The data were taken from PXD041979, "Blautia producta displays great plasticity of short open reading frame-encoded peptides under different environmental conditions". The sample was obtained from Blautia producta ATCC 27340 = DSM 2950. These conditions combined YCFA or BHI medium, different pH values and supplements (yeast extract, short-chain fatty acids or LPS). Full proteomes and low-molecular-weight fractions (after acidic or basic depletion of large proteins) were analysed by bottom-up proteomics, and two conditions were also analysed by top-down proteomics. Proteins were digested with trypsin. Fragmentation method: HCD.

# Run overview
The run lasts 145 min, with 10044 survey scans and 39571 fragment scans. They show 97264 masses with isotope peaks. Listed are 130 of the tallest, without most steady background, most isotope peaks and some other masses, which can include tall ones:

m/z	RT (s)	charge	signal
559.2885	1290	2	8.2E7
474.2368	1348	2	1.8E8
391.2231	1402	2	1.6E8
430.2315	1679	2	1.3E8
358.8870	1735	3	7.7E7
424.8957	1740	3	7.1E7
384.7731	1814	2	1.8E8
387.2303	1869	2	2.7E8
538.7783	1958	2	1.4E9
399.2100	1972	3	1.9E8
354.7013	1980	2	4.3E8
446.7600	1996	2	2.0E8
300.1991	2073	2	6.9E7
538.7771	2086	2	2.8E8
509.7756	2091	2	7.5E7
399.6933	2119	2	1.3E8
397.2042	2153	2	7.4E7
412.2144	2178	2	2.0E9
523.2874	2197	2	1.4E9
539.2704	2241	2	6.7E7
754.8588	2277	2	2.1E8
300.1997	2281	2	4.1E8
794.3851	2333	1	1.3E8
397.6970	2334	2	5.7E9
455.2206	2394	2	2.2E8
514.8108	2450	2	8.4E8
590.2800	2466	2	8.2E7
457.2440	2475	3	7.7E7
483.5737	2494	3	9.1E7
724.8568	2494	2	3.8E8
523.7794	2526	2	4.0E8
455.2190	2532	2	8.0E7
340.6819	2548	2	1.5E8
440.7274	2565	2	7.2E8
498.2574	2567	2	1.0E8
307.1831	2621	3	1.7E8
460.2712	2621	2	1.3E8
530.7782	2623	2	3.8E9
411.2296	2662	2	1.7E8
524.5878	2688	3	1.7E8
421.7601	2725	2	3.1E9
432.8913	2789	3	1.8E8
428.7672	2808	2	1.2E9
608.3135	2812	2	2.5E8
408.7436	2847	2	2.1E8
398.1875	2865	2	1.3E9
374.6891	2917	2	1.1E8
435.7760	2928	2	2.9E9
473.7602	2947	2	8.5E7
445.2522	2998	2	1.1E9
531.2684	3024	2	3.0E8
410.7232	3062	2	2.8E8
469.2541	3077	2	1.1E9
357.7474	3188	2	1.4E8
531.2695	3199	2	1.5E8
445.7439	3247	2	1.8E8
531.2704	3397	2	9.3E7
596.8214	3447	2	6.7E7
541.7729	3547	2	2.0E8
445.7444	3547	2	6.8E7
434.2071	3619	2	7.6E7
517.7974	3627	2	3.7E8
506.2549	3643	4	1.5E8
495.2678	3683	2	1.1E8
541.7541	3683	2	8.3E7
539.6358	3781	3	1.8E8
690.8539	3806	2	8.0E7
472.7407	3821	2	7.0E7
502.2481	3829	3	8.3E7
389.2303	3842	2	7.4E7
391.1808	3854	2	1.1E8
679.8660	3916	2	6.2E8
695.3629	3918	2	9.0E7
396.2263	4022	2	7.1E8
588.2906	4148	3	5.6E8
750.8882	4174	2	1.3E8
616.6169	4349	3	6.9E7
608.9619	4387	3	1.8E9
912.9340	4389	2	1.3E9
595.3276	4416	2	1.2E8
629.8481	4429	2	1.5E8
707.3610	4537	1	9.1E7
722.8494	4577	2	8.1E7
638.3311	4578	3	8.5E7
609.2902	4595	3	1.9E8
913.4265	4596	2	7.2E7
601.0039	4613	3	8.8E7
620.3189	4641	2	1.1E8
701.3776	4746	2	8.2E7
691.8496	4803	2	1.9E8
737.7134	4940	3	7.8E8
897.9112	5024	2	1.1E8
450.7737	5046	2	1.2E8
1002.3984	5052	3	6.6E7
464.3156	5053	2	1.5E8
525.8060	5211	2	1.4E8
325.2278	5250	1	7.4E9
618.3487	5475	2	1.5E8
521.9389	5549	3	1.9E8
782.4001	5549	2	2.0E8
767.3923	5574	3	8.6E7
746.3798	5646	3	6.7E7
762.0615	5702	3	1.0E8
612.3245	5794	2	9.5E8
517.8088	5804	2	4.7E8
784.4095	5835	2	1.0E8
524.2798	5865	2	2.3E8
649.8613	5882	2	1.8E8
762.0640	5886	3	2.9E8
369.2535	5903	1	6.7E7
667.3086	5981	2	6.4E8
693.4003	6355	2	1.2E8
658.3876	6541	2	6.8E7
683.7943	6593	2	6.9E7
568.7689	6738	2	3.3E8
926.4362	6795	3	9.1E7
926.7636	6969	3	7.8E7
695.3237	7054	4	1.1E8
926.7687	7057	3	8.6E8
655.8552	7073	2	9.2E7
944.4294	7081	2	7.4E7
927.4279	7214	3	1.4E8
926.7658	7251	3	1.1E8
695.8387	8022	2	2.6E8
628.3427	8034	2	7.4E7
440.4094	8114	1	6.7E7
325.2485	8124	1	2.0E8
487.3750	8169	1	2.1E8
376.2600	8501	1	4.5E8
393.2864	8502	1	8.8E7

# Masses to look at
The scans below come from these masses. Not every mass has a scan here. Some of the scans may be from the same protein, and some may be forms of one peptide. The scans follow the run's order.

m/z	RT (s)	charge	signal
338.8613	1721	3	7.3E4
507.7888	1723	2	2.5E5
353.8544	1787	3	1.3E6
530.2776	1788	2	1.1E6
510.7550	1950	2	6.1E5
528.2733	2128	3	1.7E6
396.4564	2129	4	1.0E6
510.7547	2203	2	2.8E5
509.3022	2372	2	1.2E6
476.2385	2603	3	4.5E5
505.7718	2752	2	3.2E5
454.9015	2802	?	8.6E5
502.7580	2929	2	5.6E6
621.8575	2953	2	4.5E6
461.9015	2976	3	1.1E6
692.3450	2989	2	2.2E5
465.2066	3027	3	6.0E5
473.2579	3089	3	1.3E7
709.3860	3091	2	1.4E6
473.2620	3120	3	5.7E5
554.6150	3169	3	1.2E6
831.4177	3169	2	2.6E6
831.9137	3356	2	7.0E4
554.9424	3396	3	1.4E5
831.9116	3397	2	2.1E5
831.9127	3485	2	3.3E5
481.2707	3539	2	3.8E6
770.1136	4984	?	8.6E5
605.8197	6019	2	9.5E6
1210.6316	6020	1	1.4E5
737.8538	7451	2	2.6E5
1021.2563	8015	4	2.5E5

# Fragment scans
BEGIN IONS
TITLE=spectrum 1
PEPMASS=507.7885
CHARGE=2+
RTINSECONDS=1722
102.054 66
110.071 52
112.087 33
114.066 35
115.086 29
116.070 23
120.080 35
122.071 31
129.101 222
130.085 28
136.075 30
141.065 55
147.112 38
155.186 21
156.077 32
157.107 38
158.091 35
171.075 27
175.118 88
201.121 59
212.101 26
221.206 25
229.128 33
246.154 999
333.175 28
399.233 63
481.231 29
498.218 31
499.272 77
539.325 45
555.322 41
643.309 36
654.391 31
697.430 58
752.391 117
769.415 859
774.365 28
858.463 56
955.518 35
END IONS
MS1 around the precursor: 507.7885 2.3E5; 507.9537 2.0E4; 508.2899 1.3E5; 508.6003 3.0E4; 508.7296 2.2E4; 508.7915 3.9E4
Interpreted peaks: y1 (175.118); y2 (246.154); y8 (858.463); b3 (399.233); b5 (555.322); b6 (654.391); b7 (769.415); y1-18 (157.107); y1-17 (158.091); y2-17 (229.128); b7-17 (752.391); prec-17^2 (499.272); imm. E (102.054); imm. R-17 (112.087)
Plausible peptides:
1. RIEGVVDAR [very high, 99%]
Protein: Meso-diaminopimelate D-dehydrogenase (GXM18_22915, A0ABX6JD17)

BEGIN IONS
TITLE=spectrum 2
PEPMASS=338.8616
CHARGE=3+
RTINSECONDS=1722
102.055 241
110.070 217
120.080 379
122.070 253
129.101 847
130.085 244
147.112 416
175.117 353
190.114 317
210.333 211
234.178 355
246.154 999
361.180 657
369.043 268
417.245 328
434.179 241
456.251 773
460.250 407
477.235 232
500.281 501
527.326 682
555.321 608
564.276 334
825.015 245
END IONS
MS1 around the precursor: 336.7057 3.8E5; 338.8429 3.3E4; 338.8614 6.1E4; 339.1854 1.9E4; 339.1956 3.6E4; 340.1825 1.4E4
The same neutral mass as scan 1, at another charge and at about the same time. Recurring here: that scan's b5, y1 and y2.
Interpreted peaks: y1 (175.117); y2 (246.154); y3 (361.180); y4 (460.250); b4 (456.251); b5 (555.321); a5 (527.326); imm. E (102.055)
Plausible peptides:
1. RIEGVVDAR [very high, 99%]
Protein: Meso-diaminopimelate D-dehydrogenase (GXM18_22915, A0ABX6JD17)

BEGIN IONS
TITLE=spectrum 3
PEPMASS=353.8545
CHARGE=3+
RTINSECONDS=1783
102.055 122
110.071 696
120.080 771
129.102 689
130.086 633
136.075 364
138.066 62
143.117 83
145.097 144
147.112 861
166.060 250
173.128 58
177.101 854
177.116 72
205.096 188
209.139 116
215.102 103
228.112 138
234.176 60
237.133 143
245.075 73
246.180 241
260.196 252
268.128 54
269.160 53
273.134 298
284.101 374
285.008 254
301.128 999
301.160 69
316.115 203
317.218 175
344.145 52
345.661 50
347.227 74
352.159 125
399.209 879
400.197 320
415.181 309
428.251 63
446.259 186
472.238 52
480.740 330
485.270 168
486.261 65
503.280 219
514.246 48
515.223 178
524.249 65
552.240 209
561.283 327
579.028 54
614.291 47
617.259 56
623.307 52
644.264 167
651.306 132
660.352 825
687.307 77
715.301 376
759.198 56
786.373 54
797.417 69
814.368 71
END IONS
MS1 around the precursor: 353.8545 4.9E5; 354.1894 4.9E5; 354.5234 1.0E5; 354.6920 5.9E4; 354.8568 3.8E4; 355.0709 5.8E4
Interpreted peaks: y1 (147.112); y2 (246.180); y3 (317.218); y4 (446.259); y5 (561.283); y6 (660.352); y7 (797.417); y7^2 (399.209); y8^2 (480.740); b3 (400.197); b5 (614.291); b7 (814.368); y1-18 (129.102); y1-17 (130.086); y4-18 (428.251); a7 (786.373); int(HV-28) (209.139); int(VD) (215.102); int(HV) (237.133); int(DE) (245.075); int(YH-28) (273.134); int(YH) (301.128); int(DEA) (316.115); int(VDE) (344.145); int(HVD) (352.159); int(VDEA) (415.181); int(YHVD) (515.223); imm. E (102.055); imm. H (110.071); imm. Y (136.075)
Plausible peptides:
1. VYHVDEAVK [very high, 99%]
Protein: Meso-diaminopimelate D-dehydrogenase (GXM18_22915, A0ABX6JD17)

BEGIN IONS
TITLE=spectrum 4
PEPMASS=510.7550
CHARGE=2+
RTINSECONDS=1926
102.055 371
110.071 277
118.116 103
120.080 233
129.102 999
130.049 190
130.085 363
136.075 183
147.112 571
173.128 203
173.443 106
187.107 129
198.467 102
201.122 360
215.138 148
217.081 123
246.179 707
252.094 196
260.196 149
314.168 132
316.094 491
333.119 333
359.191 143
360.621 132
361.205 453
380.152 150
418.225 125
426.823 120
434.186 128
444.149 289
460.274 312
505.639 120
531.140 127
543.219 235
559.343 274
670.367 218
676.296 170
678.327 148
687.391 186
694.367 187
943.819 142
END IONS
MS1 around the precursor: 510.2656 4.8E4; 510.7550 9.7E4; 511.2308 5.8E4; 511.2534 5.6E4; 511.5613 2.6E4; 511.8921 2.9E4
Interpreted peaks: y1 (147.112); y2 (246.179); y3 (361.205); y4 (460.274); y5 (559.343); y1-18 (129.102); y1-17 (130.085); y6-17 (670.367); b3-18 (316.094); b4-18 (444.149); b5-18 (543.219); a1 (102.055); int(VVD) (314.168); int(GM(+15.99)Q) (333.119)
Plausible peptides:
1. EGM(+15.99)QVVDVK [very high, 99%]
Protein: LPXTG cell wall anchor domain-containing protein (GXM18_00980, A0ABX6JG19)

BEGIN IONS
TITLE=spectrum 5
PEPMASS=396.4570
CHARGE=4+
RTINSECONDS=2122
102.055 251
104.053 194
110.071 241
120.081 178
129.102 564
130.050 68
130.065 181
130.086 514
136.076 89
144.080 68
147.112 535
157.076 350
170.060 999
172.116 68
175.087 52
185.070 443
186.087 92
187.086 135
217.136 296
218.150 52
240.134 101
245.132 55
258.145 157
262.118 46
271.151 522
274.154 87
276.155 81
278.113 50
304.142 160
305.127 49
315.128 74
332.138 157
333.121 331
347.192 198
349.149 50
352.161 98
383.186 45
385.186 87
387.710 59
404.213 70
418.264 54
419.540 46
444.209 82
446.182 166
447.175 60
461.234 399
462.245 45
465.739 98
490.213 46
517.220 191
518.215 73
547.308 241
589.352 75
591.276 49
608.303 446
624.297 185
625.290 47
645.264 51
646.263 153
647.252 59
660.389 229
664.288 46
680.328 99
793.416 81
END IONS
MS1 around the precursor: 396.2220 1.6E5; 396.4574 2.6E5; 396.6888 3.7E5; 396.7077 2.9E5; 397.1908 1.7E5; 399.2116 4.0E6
Interpreted peaks: y1 (147.112); y2 (218.150); y6 (680.328); y7 (793.416); y8^2 (465.739); y11^2 (608.303); b2 (271.151); y1-18 (129.102); y1-17 (130.086); b11-17^2 (624.297); int(DVH) (352.161); imm. E (102.055); imm. M (104.053); imm. H (110.071)
Plausible peptides:
1. RNPADVHIMTETAK [very high, 99%]
Protein: Meso-diaminopimelate D-dehydrogenase (GXM18_22915, A0ABX6JD17)

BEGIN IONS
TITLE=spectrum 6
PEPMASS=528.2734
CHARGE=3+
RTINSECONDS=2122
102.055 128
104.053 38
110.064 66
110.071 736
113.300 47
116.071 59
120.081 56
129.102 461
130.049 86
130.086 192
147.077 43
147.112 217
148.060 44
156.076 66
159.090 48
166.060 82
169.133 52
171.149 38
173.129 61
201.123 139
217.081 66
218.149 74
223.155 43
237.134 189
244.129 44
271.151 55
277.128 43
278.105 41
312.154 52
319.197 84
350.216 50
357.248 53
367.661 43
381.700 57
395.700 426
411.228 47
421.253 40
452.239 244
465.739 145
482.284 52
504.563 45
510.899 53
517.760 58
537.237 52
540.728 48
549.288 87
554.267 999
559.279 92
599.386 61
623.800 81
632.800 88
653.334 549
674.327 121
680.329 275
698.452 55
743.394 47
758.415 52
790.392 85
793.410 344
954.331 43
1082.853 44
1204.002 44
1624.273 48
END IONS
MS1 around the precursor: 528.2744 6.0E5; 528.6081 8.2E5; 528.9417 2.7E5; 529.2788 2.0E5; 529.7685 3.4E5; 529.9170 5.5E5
The same neutral mass as scan 5, in a different charge state and at about the same time. Recurring here: that scan's b2, y1, y2, y6, y7 and y8^2.
Interpreted peaks: y1 (147.112); y2 (218.149); y3 (319.197); y5 (549.288); y6 (680.329); y7 (793.410); y8^2 (465.739); b2 (271.151); b5 (554.267); b6 (653.334); b7 (790.392); b7^2 (395.700); b8^2 (452.239); b9^2 (517.760); y1-18 (129.102); y1-17 (130.086); y2-17 (201.123); b5-17 (537.237); b10-18^2 (559.279); b11-18^2 (623.800); b12-18^2 (674.327); int(VH) (237.134); int(VHI) (350.216); imm. E (102.055); imm. M (104.053); imm. H (110.071)
Plausible peptides:
1. RNPADVHIMTETAK [very high, 99%]
Protein: Meso-diaminopimelate D-dehydrogenase (GXM18_22915, A0ABX6JD17)

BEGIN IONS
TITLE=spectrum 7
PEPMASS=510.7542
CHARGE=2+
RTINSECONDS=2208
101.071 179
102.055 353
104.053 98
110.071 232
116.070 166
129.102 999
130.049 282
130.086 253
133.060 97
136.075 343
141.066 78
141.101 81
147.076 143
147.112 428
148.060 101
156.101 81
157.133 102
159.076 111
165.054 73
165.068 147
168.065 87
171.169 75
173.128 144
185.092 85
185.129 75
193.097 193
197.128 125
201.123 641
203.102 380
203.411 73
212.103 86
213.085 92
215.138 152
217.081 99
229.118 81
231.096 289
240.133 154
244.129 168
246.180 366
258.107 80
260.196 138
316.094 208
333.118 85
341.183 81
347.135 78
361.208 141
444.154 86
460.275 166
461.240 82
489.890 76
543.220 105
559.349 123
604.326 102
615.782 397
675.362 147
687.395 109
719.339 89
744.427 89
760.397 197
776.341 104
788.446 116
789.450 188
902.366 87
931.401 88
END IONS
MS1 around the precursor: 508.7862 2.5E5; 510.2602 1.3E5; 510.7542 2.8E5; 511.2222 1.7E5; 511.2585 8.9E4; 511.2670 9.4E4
The same precursor as scan 4, but 5 min later. Recurring here: that scan's y1, y2, y3, y4 and y5.
Interpreted peaks: y1 (147.112); y2 (246.180); y3 (361.208); y4 (460.275); y5 (559.349); y6 (687.395); y1-18 (129.102); y1-17 (130.086); b3-18 (316.094); b4-18 (444.154); b5-18 (543.220); a1 (102.055); a2 (159.076); imm. Q (101.071); imm. M (104.053)
Plausible peptides:
1. EGM(+15.99)QVVDVK [very high, 99%]
Protein: LPXTG cell wall anchor domain-containing protein (GXM18_00980, A0ABX6JG19)

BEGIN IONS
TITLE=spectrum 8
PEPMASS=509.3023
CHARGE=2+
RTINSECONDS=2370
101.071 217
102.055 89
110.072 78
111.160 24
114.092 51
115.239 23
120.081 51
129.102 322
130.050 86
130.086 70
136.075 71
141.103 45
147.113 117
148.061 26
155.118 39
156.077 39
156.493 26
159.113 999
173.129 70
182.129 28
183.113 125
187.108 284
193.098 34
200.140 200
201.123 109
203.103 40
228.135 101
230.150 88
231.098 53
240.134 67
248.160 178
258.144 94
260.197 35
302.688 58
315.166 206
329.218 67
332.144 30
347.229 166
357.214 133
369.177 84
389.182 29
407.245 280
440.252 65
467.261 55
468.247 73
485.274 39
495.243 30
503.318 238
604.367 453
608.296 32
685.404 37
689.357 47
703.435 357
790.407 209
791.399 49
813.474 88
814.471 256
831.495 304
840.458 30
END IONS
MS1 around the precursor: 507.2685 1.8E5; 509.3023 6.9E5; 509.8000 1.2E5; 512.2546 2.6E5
Interpreted peaks: y1 (147.113); y2 (248.160); y3 (347.229); y5 (503.318); y6 (604.367); y6^2 (302.688); y7 (703.435); y8 (831.495); b2 (187.108); b3 (315.166); y1-18 (129.102); y1-17 (130.086); y2-18 (230.150); y3-18 (329.218); y8-17 (814.471); y8-18^2 (407.245); a2 (159.113); int(VT-28) (173.129); int(VT-18) (183.113); int(VQ-28) (200.140); int(VT) (201.123); int(VQ) (228.135); int(VTG-18) (240.134); int(VTG) (258.144); int(VTGV) (357.214); imm. Q (101.071)
Plausible peptides:
1. SVQVTGVVTK [very high, 99%]
Protein: LPXTG cell wall anchor domain-containing protein (GXM18_00980, A0ABX6JG19)

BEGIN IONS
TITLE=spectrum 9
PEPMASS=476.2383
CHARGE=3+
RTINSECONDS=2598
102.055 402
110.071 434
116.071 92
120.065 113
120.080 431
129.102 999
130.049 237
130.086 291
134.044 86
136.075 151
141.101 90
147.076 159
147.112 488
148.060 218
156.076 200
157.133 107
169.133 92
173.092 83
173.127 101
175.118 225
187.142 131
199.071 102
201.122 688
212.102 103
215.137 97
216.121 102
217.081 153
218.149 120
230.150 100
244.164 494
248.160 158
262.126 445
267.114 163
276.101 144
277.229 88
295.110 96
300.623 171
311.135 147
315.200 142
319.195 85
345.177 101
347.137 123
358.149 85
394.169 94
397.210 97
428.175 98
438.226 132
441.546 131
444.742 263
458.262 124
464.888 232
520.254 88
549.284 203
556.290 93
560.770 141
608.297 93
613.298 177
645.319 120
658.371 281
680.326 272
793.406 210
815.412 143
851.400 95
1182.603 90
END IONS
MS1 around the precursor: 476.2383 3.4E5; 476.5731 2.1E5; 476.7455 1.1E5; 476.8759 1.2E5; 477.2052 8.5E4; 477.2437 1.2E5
Relative to scan 6, this peptide measures about 156.11 Da lighter. The peaks in common include scan 6's y1, y2, y3, y5, y6 and y7.
Interpreted peaks: y1 (147.112); y2 (218.149); y3 (319.195); y5 (549.284); y6 (680.326); y7 (793.406); y7^2 (397.210); y11^2 (608.297); b2 (212.102); y1-18 (129.102); y1-17 (130.086); y2-17 (201.122); imm. E (102.055); imm. H (110.071)
Plausible peptides:
1. NPADVHIMTETAK [very high, 99%]
Protein: Meso-diaminopimelate D-dehydrogenase (GXM18_22915, A0ABX6JD17)

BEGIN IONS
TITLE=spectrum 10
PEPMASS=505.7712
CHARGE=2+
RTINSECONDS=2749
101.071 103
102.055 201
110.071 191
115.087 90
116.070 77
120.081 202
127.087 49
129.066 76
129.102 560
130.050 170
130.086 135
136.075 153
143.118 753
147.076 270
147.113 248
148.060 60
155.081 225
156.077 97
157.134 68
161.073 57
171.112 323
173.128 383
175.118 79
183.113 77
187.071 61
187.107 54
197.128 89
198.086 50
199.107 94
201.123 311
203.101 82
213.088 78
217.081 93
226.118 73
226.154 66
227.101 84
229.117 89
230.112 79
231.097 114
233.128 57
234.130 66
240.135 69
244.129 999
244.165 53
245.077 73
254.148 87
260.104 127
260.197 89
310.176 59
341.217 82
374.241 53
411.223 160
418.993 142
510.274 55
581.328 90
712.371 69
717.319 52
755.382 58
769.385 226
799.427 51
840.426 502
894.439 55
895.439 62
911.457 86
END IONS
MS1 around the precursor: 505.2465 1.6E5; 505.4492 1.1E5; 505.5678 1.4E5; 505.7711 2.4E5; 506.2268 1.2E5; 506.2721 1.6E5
Interpreted peaks: y1 (147.113); y2 (310.176); y3 (411.223); y5 (581.328); y6 (712.371); y7 (769.385); y8 (840.426); b2 (171.112); y1-18 (129.102); y1-17 (130.086); a2 (143.118); int(AGM) (260.104); imm. Y (136.075)
Plausible peptides:
1. AVAGMAVTYK [very high, 99%]
Protein: LPXTG cell wall anchor domain-containing protein (GXM18_00980, A0ABX6JG19)

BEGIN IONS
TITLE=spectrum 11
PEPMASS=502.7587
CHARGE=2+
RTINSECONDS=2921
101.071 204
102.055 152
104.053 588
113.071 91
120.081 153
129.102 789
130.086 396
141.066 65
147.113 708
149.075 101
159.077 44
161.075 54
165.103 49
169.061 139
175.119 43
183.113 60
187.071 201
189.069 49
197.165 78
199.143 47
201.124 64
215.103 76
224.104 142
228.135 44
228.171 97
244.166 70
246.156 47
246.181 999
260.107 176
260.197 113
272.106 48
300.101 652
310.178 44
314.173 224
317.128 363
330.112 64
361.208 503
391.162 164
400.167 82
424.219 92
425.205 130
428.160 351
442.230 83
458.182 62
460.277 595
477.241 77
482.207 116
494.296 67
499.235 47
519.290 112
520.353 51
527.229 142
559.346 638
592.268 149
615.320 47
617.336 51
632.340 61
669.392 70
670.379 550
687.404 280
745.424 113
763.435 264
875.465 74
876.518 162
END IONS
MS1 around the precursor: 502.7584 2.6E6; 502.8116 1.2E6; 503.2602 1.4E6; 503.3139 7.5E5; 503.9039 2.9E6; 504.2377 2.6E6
Compared with scan 7, the neutral mass is about 15.99 Da lighter. Shared peaks include scan 7's y1, y2, y3, y4, y5 and y6.
Interpreted peaks: y1 (147.113); y2 (246.181); y3 (361.208); y4 (460.277); y5 (559.346); y6 (687.404); y8 (875.465); b2 (187.071); y1-18 (129.102); y1-17 (130.086); y2-18 (228.171); y6-18 (669.392); y6-17 (670.379); b2-18 (169.061); b3-18 (300.101); b4-18 (428.160); b5-18 (527.229); a1 (102.055); a2 (159.077); int(GM-28) (161.075); int(GM) (189.069); int(VV) (199.143); int(VD) (215.103); int(QV) (228.135); int(MQ) (260.107); int(VVD) (314.173); int(GMQ) (317.128); int(QVVD) (442.230); imm. Q (101.071); imm. M (104.053)
Plausible peptides:
1. EGMQVVDVK [very high, 99%]
Protein: LPXTG cell wall anchor domain-containing protein (GXM18_00980, A0ABX6JG19)
Probably mixed in: KINEFLIK, charge 2, m/z 502.81; its peaks: y2 (260.197); y4 (520.353); b5 (632.340); b6 (745.424); y6 (763.435); y7 (876.518)

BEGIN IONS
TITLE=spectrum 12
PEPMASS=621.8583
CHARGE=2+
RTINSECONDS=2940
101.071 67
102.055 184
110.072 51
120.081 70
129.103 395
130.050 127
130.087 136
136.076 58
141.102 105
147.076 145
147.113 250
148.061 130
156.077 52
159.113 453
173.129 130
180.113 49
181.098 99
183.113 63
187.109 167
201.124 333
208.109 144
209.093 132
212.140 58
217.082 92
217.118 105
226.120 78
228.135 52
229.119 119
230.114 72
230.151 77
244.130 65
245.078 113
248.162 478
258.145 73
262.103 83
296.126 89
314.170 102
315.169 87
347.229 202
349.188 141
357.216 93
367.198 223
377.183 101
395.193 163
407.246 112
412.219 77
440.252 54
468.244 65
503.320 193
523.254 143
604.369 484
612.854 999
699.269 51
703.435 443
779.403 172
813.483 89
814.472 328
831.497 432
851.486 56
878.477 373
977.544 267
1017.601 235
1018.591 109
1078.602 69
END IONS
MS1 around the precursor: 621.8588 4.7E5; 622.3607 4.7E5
Compared with scan 8, this peptide measures about 225.11 Da heavier. The peaks in common include that scan's y1, y2, y3, y5, y6, y7 and y8. Shifted by that mass: scan 8's b2 to 412.219 (b4 here).
Interpreted peaks: y1 (147.113); y2 (248.162); y3 (347.229); y5 (503.320); y6 (604.369); y7 (703.435); y8 (831.497); y10 (1017.601); b2 (226.120); b4 (412.219); y1-18 (129.103); y1-17 (130.087); y2-18 (230.151); y8-18 (813.483); y8-17 (814.472); y8-18^2 (407.246); b2-18 (208.109); b2-17 (209.093); b3-17 (296.126); b4-17 (395.193); b5-17 (523.254); b8-18 (779.403); b9-18 (878.477); b10-18 (977.544); b11-18 (1078.602); a1 (101.071); prec-18^2 (612.854); int(SV-28) (159.113); int(VT-28) (173.129); int(VT-18) (183.113); int(SV) (187.109); int(VT) (201.124); int(VQ) (228.135); int(VTG) (258.145); int(SVQ) (315.169); int(VTGV) (357.216)
Plausible peptides:
1. QPSVQVTGVVTK [very high, 99%]
Protein: LPXTG cell wall anchor domain-containing protein (GXM18_00980, A0ABX6JG19)

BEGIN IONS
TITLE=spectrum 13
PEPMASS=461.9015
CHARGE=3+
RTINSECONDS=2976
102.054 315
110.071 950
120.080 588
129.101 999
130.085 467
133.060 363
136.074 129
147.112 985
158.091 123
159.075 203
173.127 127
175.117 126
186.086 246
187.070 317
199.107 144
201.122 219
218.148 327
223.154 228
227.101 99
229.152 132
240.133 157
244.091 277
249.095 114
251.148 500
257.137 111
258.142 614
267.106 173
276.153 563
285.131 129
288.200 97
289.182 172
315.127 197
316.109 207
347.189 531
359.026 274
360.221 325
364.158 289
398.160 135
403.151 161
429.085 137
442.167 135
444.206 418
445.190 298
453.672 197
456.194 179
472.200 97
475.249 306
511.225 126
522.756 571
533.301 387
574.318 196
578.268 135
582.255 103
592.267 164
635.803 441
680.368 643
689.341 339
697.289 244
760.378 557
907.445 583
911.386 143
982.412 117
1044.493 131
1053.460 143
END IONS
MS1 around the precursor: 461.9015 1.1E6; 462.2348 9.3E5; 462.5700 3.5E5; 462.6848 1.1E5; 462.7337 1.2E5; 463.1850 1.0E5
Interpreted peaks: y1 (147.112); y2 (218.148); y3 (289.182); y4 (360.221); y5 (475.249); y6 (574.318); y7 (689.341); y8 (760.378); y9 (907.445); y10^2 (522.756); y12^2 (635.803); y1-18 (129.101); y1-17 (130.085); y2-17 (201.122); y11-18^2 (578.268); int(PEH) (364.158); int(PEHF) (511.225); int(PEHFAD) (697.289); imm. E (102.054); imm. H (110.071); imm. F (120.080)
Plausible peptides:
1. IPEHFADVDAAAK [very high, 99%]
Protein: Meso-diaminopimelate D-dehydrogenase (GXM18_22915, A0ABX6JD17)

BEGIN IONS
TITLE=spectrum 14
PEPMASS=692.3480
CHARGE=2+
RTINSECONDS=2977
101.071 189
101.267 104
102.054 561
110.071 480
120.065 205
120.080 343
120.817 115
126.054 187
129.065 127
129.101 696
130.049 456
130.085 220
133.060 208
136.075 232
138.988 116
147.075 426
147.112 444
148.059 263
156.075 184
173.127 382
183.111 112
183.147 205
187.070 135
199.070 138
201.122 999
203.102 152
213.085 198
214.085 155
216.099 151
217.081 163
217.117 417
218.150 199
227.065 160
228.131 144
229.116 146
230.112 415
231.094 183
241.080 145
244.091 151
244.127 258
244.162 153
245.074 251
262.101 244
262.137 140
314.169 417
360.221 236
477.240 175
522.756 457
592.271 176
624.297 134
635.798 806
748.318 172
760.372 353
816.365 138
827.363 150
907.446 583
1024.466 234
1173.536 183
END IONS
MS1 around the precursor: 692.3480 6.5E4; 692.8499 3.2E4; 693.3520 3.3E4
The same neutral mass as scan 13, in a different charge state and at about the same time. The peaks in common include scan 13's y1, y2, y4, y8, y9, y10^2 and y12^2.
Interpreted peaks: y1 (147.112); y2 (218.150); y4 (360.221); y8 (760.372); y9 (907.446); y10^2 (522.756); y11 (1173.536); y12^2 (635.798); b4 (477.240); b5 (624.297); b9 (1024.466); y1-18 (129.101); y1-17 (130.085); y2-17 (201.122); a2 (183.147); imm. E (102.054); imm. H (110.071); imm. F (120.080)
Plausible peptides:
1. IPEHFADVDAAAK [very high, 99%]
Protein: Meso-diaminopimelate D-dehydrogenase (GXM18_22915, A0ABX6JD17)

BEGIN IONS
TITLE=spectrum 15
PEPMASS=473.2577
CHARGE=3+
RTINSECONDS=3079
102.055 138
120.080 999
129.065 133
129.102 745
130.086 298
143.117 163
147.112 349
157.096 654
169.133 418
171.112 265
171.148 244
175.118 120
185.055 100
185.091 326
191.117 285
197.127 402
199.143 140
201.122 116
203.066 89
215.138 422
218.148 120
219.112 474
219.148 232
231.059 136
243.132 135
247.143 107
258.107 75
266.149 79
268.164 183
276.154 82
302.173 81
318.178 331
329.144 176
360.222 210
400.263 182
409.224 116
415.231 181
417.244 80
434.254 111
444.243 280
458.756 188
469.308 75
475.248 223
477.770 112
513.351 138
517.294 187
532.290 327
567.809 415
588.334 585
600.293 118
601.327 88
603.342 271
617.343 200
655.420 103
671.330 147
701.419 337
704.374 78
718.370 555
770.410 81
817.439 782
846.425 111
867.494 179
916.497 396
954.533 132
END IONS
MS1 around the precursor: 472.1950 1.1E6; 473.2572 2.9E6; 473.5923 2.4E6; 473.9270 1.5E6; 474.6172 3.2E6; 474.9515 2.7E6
Interpreted peaks: y1 (147.112); y2 (218.148); y4 (360.222); y5 (475.248); y6 (603.342); y6^2 (302.173); y7 (718.370); y8 (817.439); y8^2 (409.224); y9 (916.497); y9^2 (458.756); y10^2 (532.290); y11^2 (567.809); y12^2 (617.343); b2 (185.091); b6 (601.327); y1-18 (129.102); y1-17 (130.086); y2-17 (201.122); b3-18 (266.149); a2 (157.096); int(VA-28) (143.117); int(PV-28) (169.133); int(VA) (171.112); int(VV-28) (171.148); int(AF-28) (191.117); int(PV) (197.127); int(VV) (199.143); int(AF) (219.112); int(FV-28) (219.148); int(FV) (247.143); int(DAA) (258.107); int(PVA) (268.164); int(VAF) (318.178); int(DAAA) (329.144); int(PVAF) (415.231); int(VAFV) (417.244); imm. F (120.080)
Plausible peptides:
1. SPVAFVVDKDAAAK [high, 90%]
Protein: LPXTG cell wall anchor domain-containing protein (GXM18_00980, A0ABX6JG19)

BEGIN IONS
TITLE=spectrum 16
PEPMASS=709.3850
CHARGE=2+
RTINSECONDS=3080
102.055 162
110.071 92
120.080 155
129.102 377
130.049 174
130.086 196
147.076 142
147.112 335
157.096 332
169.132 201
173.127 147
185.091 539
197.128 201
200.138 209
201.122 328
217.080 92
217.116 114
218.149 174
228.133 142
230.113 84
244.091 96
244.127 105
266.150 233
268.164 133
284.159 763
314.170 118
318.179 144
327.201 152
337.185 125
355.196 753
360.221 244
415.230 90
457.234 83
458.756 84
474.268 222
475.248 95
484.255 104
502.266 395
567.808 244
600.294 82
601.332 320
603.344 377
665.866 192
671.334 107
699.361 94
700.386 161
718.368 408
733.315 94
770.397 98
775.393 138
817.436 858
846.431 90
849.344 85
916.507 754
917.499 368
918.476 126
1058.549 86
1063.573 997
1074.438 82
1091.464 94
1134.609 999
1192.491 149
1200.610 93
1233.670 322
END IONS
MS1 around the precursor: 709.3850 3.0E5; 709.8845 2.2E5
Same neutral mass as scan 15, in a different charge state and at about the same time. Recurring here: that scan's y4, y5, y6, y7, y8, y9, y9^2 and y11^2.
Interpreted peaks: y1 (147.112); y2 (218.149); y4 (360.221); y5 (475.248); y6 (603.344); y7 (718.368); y8 (817.436); y9 (916.507); y9^2 (458.756); y10 (1063.573); y11 (1134.609); y11^2 (567.808); y12 (1233.670); y13^2 (665.866); b2 (185.091); b3 (284.159); b4 (355.196); b5 (502.266); b6 (601.332); b10 (1058.549); b12 (1200.610); y1-18 (129.102); y1-17 (130.086); y2-18 (200.138); y2-17 (201.122); y5-18 (457.234); b3-18 (266.150); b4-18 (337.185); b5-18 (484.255); a2 (157.096); a4 (327.201); a5 (474.268); prec-18^2 (700.386); int(PV-28) (169.132); int(PV) (197.128); int(DK) (244.127); int(PVA) (268.164); int(VVD) (314.170); int(VAF) (318.179); int(PVAF) (415.230); imm. F (120.080)
Plausible peptides:
1. SPVAFVVDKDAAAK [very high, 99%]
Protein: LPXTG cell wall anchor domain-containing protein (GXM18_00980, A0ABX6JG19)

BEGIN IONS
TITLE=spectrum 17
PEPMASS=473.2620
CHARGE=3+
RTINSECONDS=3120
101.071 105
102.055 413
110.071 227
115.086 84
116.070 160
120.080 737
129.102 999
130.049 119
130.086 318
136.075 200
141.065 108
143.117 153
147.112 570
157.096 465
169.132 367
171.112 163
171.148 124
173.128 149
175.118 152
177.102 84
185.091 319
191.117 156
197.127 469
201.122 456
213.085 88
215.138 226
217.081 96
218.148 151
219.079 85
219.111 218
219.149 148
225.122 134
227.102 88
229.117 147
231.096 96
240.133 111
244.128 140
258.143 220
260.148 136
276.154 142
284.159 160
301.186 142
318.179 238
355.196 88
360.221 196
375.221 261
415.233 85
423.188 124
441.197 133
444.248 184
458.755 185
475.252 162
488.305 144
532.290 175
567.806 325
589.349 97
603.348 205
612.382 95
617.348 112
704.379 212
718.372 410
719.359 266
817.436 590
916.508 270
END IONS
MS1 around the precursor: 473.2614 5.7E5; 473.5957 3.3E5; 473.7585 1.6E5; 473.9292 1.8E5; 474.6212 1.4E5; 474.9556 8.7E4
Same neutral mass as scan 16, in a different charge state. Recurring here: that scan's y4, y5, y6, y7, y8, y9, y9^2 and y11^2.
Interpreted peaks: y1 (147.112); y2 (218.148); y4 (360.221); y5 (475.252); y6 (603.348); y7 (718.372); y8 (817.436); y9 (916.508); y9^2 (458.755); y10^2 (532.290); y11^2 (567.806); y12^2 (617.348); y13^3 (444.248); b2 (185.091); b3 (284.159); b4 (355.196); y1-18 (129.102); y1-17 (130.086); y2-17 (201.122); a2 (157.096); int(VA-28) (143.117); int(PV-28) (169.132); int(VA) (171.112); int(AF-28) (191.117); int(PV) (197.127); int(AF) (219.111); int(DK) (244.128); int(VAF) (318.179); int(PVAF) (415.233); imm. F (120.080)
Plausible peptides:
1. SPVAFVVDKDAAAK [very high, 99%]
Protein: LPXTG cell wall anchor domain-containing protein (GXM18_00980, A0ABX6JG19)

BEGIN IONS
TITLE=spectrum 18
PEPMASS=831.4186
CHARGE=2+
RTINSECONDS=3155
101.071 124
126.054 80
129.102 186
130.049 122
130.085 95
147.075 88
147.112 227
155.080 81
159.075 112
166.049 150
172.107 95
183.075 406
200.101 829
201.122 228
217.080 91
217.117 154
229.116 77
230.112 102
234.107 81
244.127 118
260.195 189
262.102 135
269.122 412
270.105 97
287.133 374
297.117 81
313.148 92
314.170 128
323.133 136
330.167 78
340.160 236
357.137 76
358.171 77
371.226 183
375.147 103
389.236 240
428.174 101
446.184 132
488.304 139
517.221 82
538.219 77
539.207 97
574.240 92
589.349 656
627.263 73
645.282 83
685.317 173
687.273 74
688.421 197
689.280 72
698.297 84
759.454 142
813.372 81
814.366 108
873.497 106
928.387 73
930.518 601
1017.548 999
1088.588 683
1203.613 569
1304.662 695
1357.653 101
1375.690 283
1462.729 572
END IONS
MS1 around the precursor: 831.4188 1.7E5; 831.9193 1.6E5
Interpreted peaks: y1 (147.112); y2 (260.195); y3 (389.236); y4 (488.304); y5 (589.349); y6 (688.421); y7 (759.454); y8 (873.497); y9 (930.518); y10 (1017.548); y11 (1088.588); y12 (1203.613); y13 (1304.662); y14 (1375.690); y15 (1462.729); b2 (200.101); b3 (287.133); b4 (358.171); b6 (574.240); b7 (645.282); y1-18 (129.102); y1-17 (130.085); y3-18 (371.226); b2-17 (183.075); b3-18 (269.122); b3-17 (270.105); b4-18 (340.160); b7-18 (627.263); a2 (172.107); int(SA) (159.075); int(VT) (201.122); int(TD) (217.080); int(VE) (229.116); int(SATD) (375.147); imm. Q (101.071)
Plausible peptides:
1. AQSATDASGNAVTVEIK [very high, 99%]
Protein: LPXTG cell wall anchor domain-containing protein (GXM18_00980, A0ABX6JG19)

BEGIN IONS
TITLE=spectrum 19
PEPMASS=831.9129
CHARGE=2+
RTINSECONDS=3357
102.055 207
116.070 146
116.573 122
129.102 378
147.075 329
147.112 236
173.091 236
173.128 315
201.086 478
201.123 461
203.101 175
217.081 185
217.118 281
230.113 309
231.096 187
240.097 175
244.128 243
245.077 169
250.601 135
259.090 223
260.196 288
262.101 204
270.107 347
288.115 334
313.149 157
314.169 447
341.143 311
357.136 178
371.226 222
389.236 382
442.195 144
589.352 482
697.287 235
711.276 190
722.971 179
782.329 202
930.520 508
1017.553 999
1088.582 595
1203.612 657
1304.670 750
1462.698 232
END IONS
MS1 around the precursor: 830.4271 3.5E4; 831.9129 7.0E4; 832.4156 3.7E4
Relative to scan 18, this peptide measures about 0.99 Da heavier. The peaks in common include that scan's y2, y3, y5, y9, y10, y11, y12 and y13. Shifted by that mass: that scan's b2 to 201.086, b3 to 288.115.
Interpreted peaks: y1 (147.112); y2 (260.196); y3 (389.236); y5 (589.352); y9 (930.520); y10 (1017.553); y11 (1088.582); y12 (1203.612); y13 (1304.670); b2 (201.086); b3 (288.115); y1-18 (129.102); y3-18 (371.226); b3-18 (270.107); b4-18 (341.143); b5-18 (442.195); a2 (173.091); int(VT-28) (173.128); int(VT) (201.123); int(Q(+0.98)S) (217.081); imm. E (102.055)
Plausible peptides:
1. AQ(+0.98)SATDASGNAVTVEIK [high, 90%]
Protein: LPXTG cell wall anchor domain-containing protein (GXM18_00980, A0ABX6JG19)

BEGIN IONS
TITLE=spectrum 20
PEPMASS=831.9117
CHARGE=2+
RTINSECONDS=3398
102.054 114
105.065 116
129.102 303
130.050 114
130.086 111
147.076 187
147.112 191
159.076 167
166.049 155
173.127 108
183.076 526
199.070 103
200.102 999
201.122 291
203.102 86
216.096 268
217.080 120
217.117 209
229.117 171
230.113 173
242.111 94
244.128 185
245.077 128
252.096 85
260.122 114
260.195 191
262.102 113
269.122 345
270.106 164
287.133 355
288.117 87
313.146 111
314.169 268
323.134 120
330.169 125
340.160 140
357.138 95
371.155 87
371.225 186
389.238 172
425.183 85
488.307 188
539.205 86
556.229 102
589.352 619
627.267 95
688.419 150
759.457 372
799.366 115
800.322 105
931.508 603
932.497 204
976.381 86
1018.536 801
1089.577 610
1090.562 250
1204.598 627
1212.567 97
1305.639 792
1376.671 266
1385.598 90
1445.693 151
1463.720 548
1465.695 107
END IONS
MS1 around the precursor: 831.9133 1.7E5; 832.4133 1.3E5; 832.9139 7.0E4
Same precursor as scan 19. A modification may sit on another residue here, which would move the fragments between the two sites. Recurring here: scan 19's y1, y2, y3 and y5.
Interpreted peaks: y1 (147.112); y2 (260.195); y3 (389.238); y4 (488.307); y5 (589.352); y6 (688.419); y7 (759.457); y9 (931.508); y10 (1018.536); y11 (1089.577); y12 (1204.598); y13 (1305.639); y14 (1376.671); y15 (1463.720); b2 (200.102); b3 (287.133); y1-18 (129.102); y1-17 (130.086); y3-18 (371.225); y15-18 (1445.693); b2-17 (183.076); b3-18 (269.122); b3-17 (270.106); b4-18 (340.160); b6-18 (556.229); b7-18 (627.267); b15-18 (1385.598); int(SA) (159.076); int(VT-28) (173.127); int(TD-18) (199.070); int(VT) (201.122); int(QS) (216.096); int(TD) (217.080); int(VE) (229.117); int(SAT-18) (242.111); int(SAT) (260.122); int(ATD) (288.117); imm. E (102.054)
Plausible peptides:
1. AQSATDASGN(+0.98)AVTVEIK [very high, 98%]
Protein: LPXTG cell wall anchor domain-containing protein (GXM18_00980, A0ABX6JG19)

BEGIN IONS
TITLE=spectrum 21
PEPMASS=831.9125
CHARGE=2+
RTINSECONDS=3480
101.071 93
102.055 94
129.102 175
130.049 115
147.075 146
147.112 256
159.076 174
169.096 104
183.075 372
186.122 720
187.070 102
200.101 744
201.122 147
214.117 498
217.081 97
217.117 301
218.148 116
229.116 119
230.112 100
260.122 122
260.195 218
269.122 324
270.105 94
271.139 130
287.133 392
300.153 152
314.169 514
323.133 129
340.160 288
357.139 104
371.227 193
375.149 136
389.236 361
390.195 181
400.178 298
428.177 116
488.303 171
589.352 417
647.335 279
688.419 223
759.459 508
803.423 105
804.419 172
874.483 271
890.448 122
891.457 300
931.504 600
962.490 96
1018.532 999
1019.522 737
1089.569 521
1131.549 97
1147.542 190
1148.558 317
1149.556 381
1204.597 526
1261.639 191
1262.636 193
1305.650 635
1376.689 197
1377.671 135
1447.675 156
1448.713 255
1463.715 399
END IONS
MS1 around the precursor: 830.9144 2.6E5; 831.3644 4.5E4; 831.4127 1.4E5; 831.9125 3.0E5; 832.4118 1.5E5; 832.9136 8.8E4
Same precursor as scan 19, but 2 min later. A modification may sit on another residue here, which would move the fragments between the two sites. Recurring here: that scan's y1, y2, y3 and y5.
Interpreted peaks: y1 (147.112); y2 (260.195); y3 (389.236); y4 (488.303); y5 (589.352); y6 (688.419); y7 (759.459); y8 (874.483); y9 (931.504); y10 (1018.532); y11 (1089.569); y12 (1204.597); y13 (1305.650); y14 (1376.689); y15 (1463.715); b2 (200.101); b3 (287.133); y1-18 (129.102); y3-18 (371.227); b2-17 (183.075); b3-18 (269.122); b3-17 (270.105); b4-18 (340.160); int(SA) (159.076); int(DA) (187.070); int(VT) (201.122); int(TD) (217.081); int(VE) (229.116); int(SAT) (260.122); int(SATD) (375.149); imm. Q (101.071); imm. E (102.055)
Plausible peptides:
1. AQSATDASGN(+0.98)AVTVEIK [very high, 99%]
Protein: LPXTG cell wall anchor domain-containing protein (GXM18_00980, A0ABX6JG19)

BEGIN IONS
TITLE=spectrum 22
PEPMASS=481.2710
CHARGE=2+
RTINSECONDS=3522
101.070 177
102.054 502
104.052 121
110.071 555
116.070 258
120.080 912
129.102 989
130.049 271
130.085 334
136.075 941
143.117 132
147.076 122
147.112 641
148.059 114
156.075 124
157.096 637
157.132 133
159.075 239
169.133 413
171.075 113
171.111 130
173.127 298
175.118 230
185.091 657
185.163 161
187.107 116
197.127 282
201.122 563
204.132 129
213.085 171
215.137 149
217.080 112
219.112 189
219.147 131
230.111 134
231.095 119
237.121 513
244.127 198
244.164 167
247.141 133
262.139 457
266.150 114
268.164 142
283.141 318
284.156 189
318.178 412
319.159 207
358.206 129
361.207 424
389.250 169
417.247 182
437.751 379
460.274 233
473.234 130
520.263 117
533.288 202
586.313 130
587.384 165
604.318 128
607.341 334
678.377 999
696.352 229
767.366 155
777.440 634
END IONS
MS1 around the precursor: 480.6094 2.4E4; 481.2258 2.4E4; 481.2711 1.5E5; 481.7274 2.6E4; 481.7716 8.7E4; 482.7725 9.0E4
Against scan 15, the neutral mass is about 456.22 Da lighter. Shared peaks include scan 15's b2 and y1. Moved by the same mass: scan 15's y7 to 262.139 (y2 here), y8 to 361.207 (y3 here), y9 to 460.274 (y4 here).
Interpreted peaks: y1 (147.112); y2 (262.139); y3 (361.207); y4 (460.274); y5 (607.341); y6 (678.377); y7 (777.440); y8^2 (437.751); b2 (185.091); b3 (284.156); y1-18 (129.102); y1-17 (130.085); y2-18 (244.127); b3-18 (266.150); a2 (157.096); int(PVA) (268.164); int(VAF) (318.178); int(VAFV) (417.247); imm. F (120.080)
Plausible peptides:
1. SPVAFVVDK [very high, 99%]
Protein: LPXTG cell wall anchor domain-containing protein (GXM18_00980, A0ABX6JG19)

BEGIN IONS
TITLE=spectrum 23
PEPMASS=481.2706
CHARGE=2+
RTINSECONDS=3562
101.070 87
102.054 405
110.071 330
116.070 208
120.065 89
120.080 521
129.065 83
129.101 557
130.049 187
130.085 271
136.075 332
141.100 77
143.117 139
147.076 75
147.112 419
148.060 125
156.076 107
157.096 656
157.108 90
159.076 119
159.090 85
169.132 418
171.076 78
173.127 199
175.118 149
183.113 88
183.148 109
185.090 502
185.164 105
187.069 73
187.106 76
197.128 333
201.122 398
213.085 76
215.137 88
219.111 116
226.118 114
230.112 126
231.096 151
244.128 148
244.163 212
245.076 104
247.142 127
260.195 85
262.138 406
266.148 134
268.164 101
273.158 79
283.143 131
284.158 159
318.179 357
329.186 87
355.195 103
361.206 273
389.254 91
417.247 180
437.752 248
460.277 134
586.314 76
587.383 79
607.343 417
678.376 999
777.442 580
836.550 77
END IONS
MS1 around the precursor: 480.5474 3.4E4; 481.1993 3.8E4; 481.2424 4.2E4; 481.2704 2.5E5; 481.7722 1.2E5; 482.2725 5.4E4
Same precursor as scan 22. Recurring here: scan 22's y1, y2, y3, y4, y5, y6, y7 and y8^2.
Interpreted peaks: y1 (147.112); y2 (262.138); y3 (361.206); y4 (460.277); y5 (607.343); y6 (678.376); y7 (777.442); y8^2 (437.752); b2 (185.090); b3 (284.158); b4 (355.195); y1-18 (129.101); y1-17 (130.085); y2-18 (244.128); b3-18 (266.148); a2 (157.096); int(PV-28) (169.132); int(PV) (197.128); int(AF) (219.111); int(FV) (247.142); int(PVA) (268.164); int(VAF) (318.179); int(VAFV) (417.247); imm. F (120.080)
Plausible peptides:
1. SPVAFVVDK [very high, 99%]
Protein: LPXTG cell wall anchor domain-containing protein (GXM18_00980, A0ABX6JG19)

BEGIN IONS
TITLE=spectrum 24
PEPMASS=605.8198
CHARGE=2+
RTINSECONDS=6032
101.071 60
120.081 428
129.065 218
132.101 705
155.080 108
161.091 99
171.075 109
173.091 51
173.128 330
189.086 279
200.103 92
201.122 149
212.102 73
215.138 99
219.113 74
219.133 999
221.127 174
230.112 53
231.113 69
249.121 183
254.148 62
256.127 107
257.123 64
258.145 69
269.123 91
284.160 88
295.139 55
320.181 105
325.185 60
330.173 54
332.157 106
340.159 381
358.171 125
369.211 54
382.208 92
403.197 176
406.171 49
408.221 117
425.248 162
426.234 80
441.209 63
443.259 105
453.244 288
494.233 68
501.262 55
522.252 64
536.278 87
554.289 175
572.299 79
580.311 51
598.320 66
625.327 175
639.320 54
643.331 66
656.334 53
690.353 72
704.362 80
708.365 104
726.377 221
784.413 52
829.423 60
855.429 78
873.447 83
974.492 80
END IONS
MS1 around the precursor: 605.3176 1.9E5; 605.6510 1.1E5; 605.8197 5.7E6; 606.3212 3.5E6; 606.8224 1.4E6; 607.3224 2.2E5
Interpreted peaks: y1 (132.101); y2 (219.133); y3 (320.181); b2 (129.065); b3 (200.103); b4 (257.123); b5 (358.171); b7 (572.299); b8 (643.331); y2-18 (201.122); b5-18 (340.159); b6-18 (453.244); b7-18 (554.289); b8-18 (625.327); b9-18 (726.377); b10-18 (873.447); b11-18 (974.492); a2 (101.071); a5 (330.173); int(TA-18) (155.080); int(TS-28) (161.091); int(TS-18) (171.075); int(TA) (173.091); int(TS) (189.086); int(AGT-18) (212.102); int(TI) (215.138); int(TF-28) (221.127); int(AGT) (230.112); int(TF-18) (231.113); int(TF) (249.121); imm. F (120.081)
Plausible peptides:
1. AGAGTITATFTSL [very high, 99%]
Protein: LPXTG cell wall anchor domain-containing protein (GXM18_00980, A0ABX6JG19)

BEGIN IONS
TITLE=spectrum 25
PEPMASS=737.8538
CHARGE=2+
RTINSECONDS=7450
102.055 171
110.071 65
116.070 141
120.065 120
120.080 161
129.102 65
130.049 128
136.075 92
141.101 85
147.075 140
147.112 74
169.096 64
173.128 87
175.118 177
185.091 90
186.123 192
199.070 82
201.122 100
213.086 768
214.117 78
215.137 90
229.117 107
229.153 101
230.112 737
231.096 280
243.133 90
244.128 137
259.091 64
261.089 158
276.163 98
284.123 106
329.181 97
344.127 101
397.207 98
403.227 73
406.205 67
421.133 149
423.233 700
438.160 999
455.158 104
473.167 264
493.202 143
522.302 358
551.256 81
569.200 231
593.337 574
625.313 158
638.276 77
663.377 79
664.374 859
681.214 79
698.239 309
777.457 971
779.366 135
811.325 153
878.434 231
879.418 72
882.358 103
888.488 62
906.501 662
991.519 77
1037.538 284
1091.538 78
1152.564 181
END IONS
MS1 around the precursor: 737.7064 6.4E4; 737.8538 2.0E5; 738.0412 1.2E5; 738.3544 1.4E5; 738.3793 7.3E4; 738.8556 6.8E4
Interpreted peaks: y1 (175.118); y2 (276.163); y3 (423.233); y4 (522.302); y5 (593.337); y6 (664.374); y7 (777.457); y8 (906.501); y9 (1037.538); y10 (1152.564); y11^2 (625.313); b4 (438.160); b5 (569.200); b6 (698.239); b7 (811.325); b8 (882.358); y3-17 (406.205); y8-18 (888.488); b4-17 (421.133); b6-17 (681.214); int(PD-28) (185.091); int(PD) (213.086); int(EL-28) (215.137); int(EL) (243.133); int(ME) (261.089); int(PDM) (344.127); int(PDME) (473.167); imm. E (102.055); imm. F (120.080)
Plausible peptides:
1. (-17.03)-QNPDMELAAVFTR [very high, 99%]
Protein: Meso-diaminopimelate D-dehydrogenase (GXM18_22915, A0ABX6JD17)

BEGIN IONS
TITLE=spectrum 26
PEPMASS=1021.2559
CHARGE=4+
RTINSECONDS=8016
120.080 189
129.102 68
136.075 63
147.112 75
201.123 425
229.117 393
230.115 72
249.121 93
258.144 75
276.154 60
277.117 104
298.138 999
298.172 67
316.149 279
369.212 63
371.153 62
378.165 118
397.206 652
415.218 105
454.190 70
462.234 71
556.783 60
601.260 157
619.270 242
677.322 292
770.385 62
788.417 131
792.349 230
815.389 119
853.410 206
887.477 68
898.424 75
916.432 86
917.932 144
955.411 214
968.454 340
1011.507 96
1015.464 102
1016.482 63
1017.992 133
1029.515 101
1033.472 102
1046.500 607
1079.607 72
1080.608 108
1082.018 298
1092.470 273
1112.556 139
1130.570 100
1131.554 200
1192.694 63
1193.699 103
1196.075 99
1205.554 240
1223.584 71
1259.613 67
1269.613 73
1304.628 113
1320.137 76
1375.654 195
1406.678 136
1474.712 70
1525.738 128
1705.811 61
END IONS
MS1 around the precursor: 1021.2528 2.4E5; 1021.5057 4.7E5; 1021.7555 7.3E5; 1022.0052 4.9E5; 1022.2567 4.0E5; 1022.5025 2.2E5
Interpreted peaks: y1 (147.112); y2 (276.154); y3 (462.234); y6 (677.322); y7 (792.349); y8 (955.411); y9 (1092.470); y10 (1205.554); y11 (1304.628); y12 (1375.654); y16 (1705.811); y16^2 (853.410); y17^2 (917.932); y18^2 (968.454); y19^2 (1017.992); y20^2 (1046.500); y21^2 (1082.018); y22^2 (1131.554); y23^2 (1196.075); y24^2 (1269.613); y25^2 (1320.137); b2 (229.117); b3 (316.149); b4 (415.218); b10 (1033.472); y1-18 (129.102); y2-18 (258.144); b3-18 (298.138); b4-18 (397.206); b10-18 (1015.464); a2 (201.123); int(TF) (249.121); int(FE) (277.117); int(PVT) (298.172); int(PDGT) (371.153); int(TFE) (378.165); int(PDGTTF) (619.270); imm. F (120.080); imm. Y (136.075)
Plausible peptides:
1. DISVPDGTTFPVTITFEVAGVTEGSSVAVLHYN(+0.98)GSAWEK [very high, 99%]
Protein: LPXTG cell wall anchor domain-containing protein (GXM18_00980, A0ABX6JG19)

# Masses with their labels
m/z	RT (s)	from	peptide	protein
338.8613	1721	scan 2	RIEGVVDAR	Meso-diaminopimelate D-dehydrogenase (A0ABX6JD17)
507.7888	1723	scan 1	RIEGVVDAR	Meso-diaminopimelate D-dehydrogenase (A0ABX6JD17)
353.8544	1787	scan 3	VYHVDEAVK	Meso-diaminopimelate D-dehydrogenase (A0ABX6JD17)
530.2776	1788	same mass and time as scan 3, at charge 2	VYHVDEAVK	Meso-diaminopimelate D-dehydrogenase (A0ABX6JD17)
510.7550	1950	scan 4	EGM(+15.99)QVVDVK	LPXTG cell wall anchor domain-containing protein (A0ABX6JG19)
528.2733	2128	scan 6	RNPADVHIMTETAK	Meso-diaminopimelate D-dehydrogenase (A0ABX6JD17)
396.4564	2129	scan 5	RNPADVHIMTETAK	Meso-diaminopimelate D-dehydrogenase (A0ABX6JD17)
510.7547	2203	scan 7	EGM(+15.99)QVVDVK	LPXTG cell wall anchor domain-containing protein (A0ABX6JG19)
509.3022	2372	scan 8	SVQVTGVVTK	LPXTG cell wall anchor domain-containing protein (A0ABX6JG19)
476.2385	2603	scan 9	NPADVHIMTETAK	Meso-diaminopimelate D-dehydrogenase (A0ABX6JD17)
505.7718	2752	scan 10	AVAGMAVTYK	LPXTG cell wall anchor domain-containing protein (A0ABX6JG19)
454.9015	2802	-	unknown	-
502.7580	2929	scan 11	EGMQVVDVK	LPXTG cell wall anchor domain-containing protein (A0ABX6JG19)
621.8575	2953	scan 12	QPSVQVTGVVTK	LPXTG cell wall anchor domain-containing protein (A0ABX6JG19)
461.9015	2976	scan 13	IPEHFADVDAAAK	Meso-diaminopimelate D-dehydrogenase (A0ABX6JD17)
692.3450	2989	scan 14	IPEHFADVDAAAK	Meso-diaminopimelate D-dehydrogenase (A0ABX6JD17)
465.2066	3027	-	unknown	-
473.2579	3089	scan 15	SPVAFVVDKDAAAK	LPXTG cell wall anchor domain-containing protein (A0ABX6JG19)
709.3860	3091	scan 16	SPVAFVVDKDAAAK	LPXTG cell wall anchor domain-containing protein (A0ABX6JG19)
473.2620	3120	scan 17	SPVAFVVDKDAAAK	LPXTG cell wall anchor domain-containing protein (A0ABX6JG19)
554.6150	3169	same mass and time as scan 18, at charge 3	AQSATDASGNAVTVEIK	LPXTG cell wall anchor domain-containing protein (A0ABX6JG19)
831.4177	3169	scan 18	AQSATDASGNAVTVEIK	LPXTG cell wall anchor domain-containing protein (A0ABX6JG19)
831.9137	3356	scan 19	AQ(+0.98)SATDASGNAVTVEIK	LPXTG cell wall anchor domain-containing protein (A0ABX6JG19)
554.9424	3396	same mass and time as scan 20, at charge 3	AQSATDASGN(+0.98)AVTVEIK	LPXTG cell wall anchor domain-containing protein (A0ABX6JG19)
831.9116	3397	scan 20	AQSATDASGN(+0.98)AVTVEIK	LPXTG cell wall anchor domain-containing protein (A0ABX6JG19)
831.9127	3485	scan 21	AQSATDASGN(+0.98)AVTVEIK	LPXTG cell wall anchor domain-containing protein (A0ABX6JG19)
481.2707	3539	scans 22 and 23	SPVAFVVDK	LPXTG cell wall anchor domain-containing protein (A0ABX6JG19)
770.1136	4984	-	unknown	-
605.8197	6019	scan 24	AGAGTITATFTSL	LPXTG cell wall anchor domain-containing protein (A0ABX6JG19)
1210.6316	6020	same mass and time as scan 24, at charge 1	AGAGTITATFTSL	LPXTG cell wall anchor domain-containing protein (A0ABX6JG19)
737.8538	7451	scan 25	(-17.03)-QNPDMELAAVFTR	Meso-diaminopimelate D-dehydrogenase (A0ABX6JD17)
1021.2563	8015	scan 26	DISVPDGTTFPVTITFEVAGVTEGSSVAVLHYN(+0.98)GSAWEK	LPXTG cell wall anchor domain-containing protein (A0ABX6JG19)

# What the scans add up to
- Scans 1, 2, 3, 5, 6, 9, 13, 14 and 25: 6 peptides of Meso-diaminopimelate D-dehydrogenase (GXM18_22915, A0ABX6JD17). These scans cover residues 23-58, 99-111 and 162-170 of its 328 residues.
- Scans 4, 7, 8, 10, 11, 12, 15, 16, 17, 18, 19, 20, 21, 22, 23, 24 and 26: 9 peptides of LPXTG cell wall anchor domain-containing protein (GXM18_00980, A0ABX6JG19). These scans cover residues 25-53, 82-129, 134-160 and 183-192 of its 197 residues.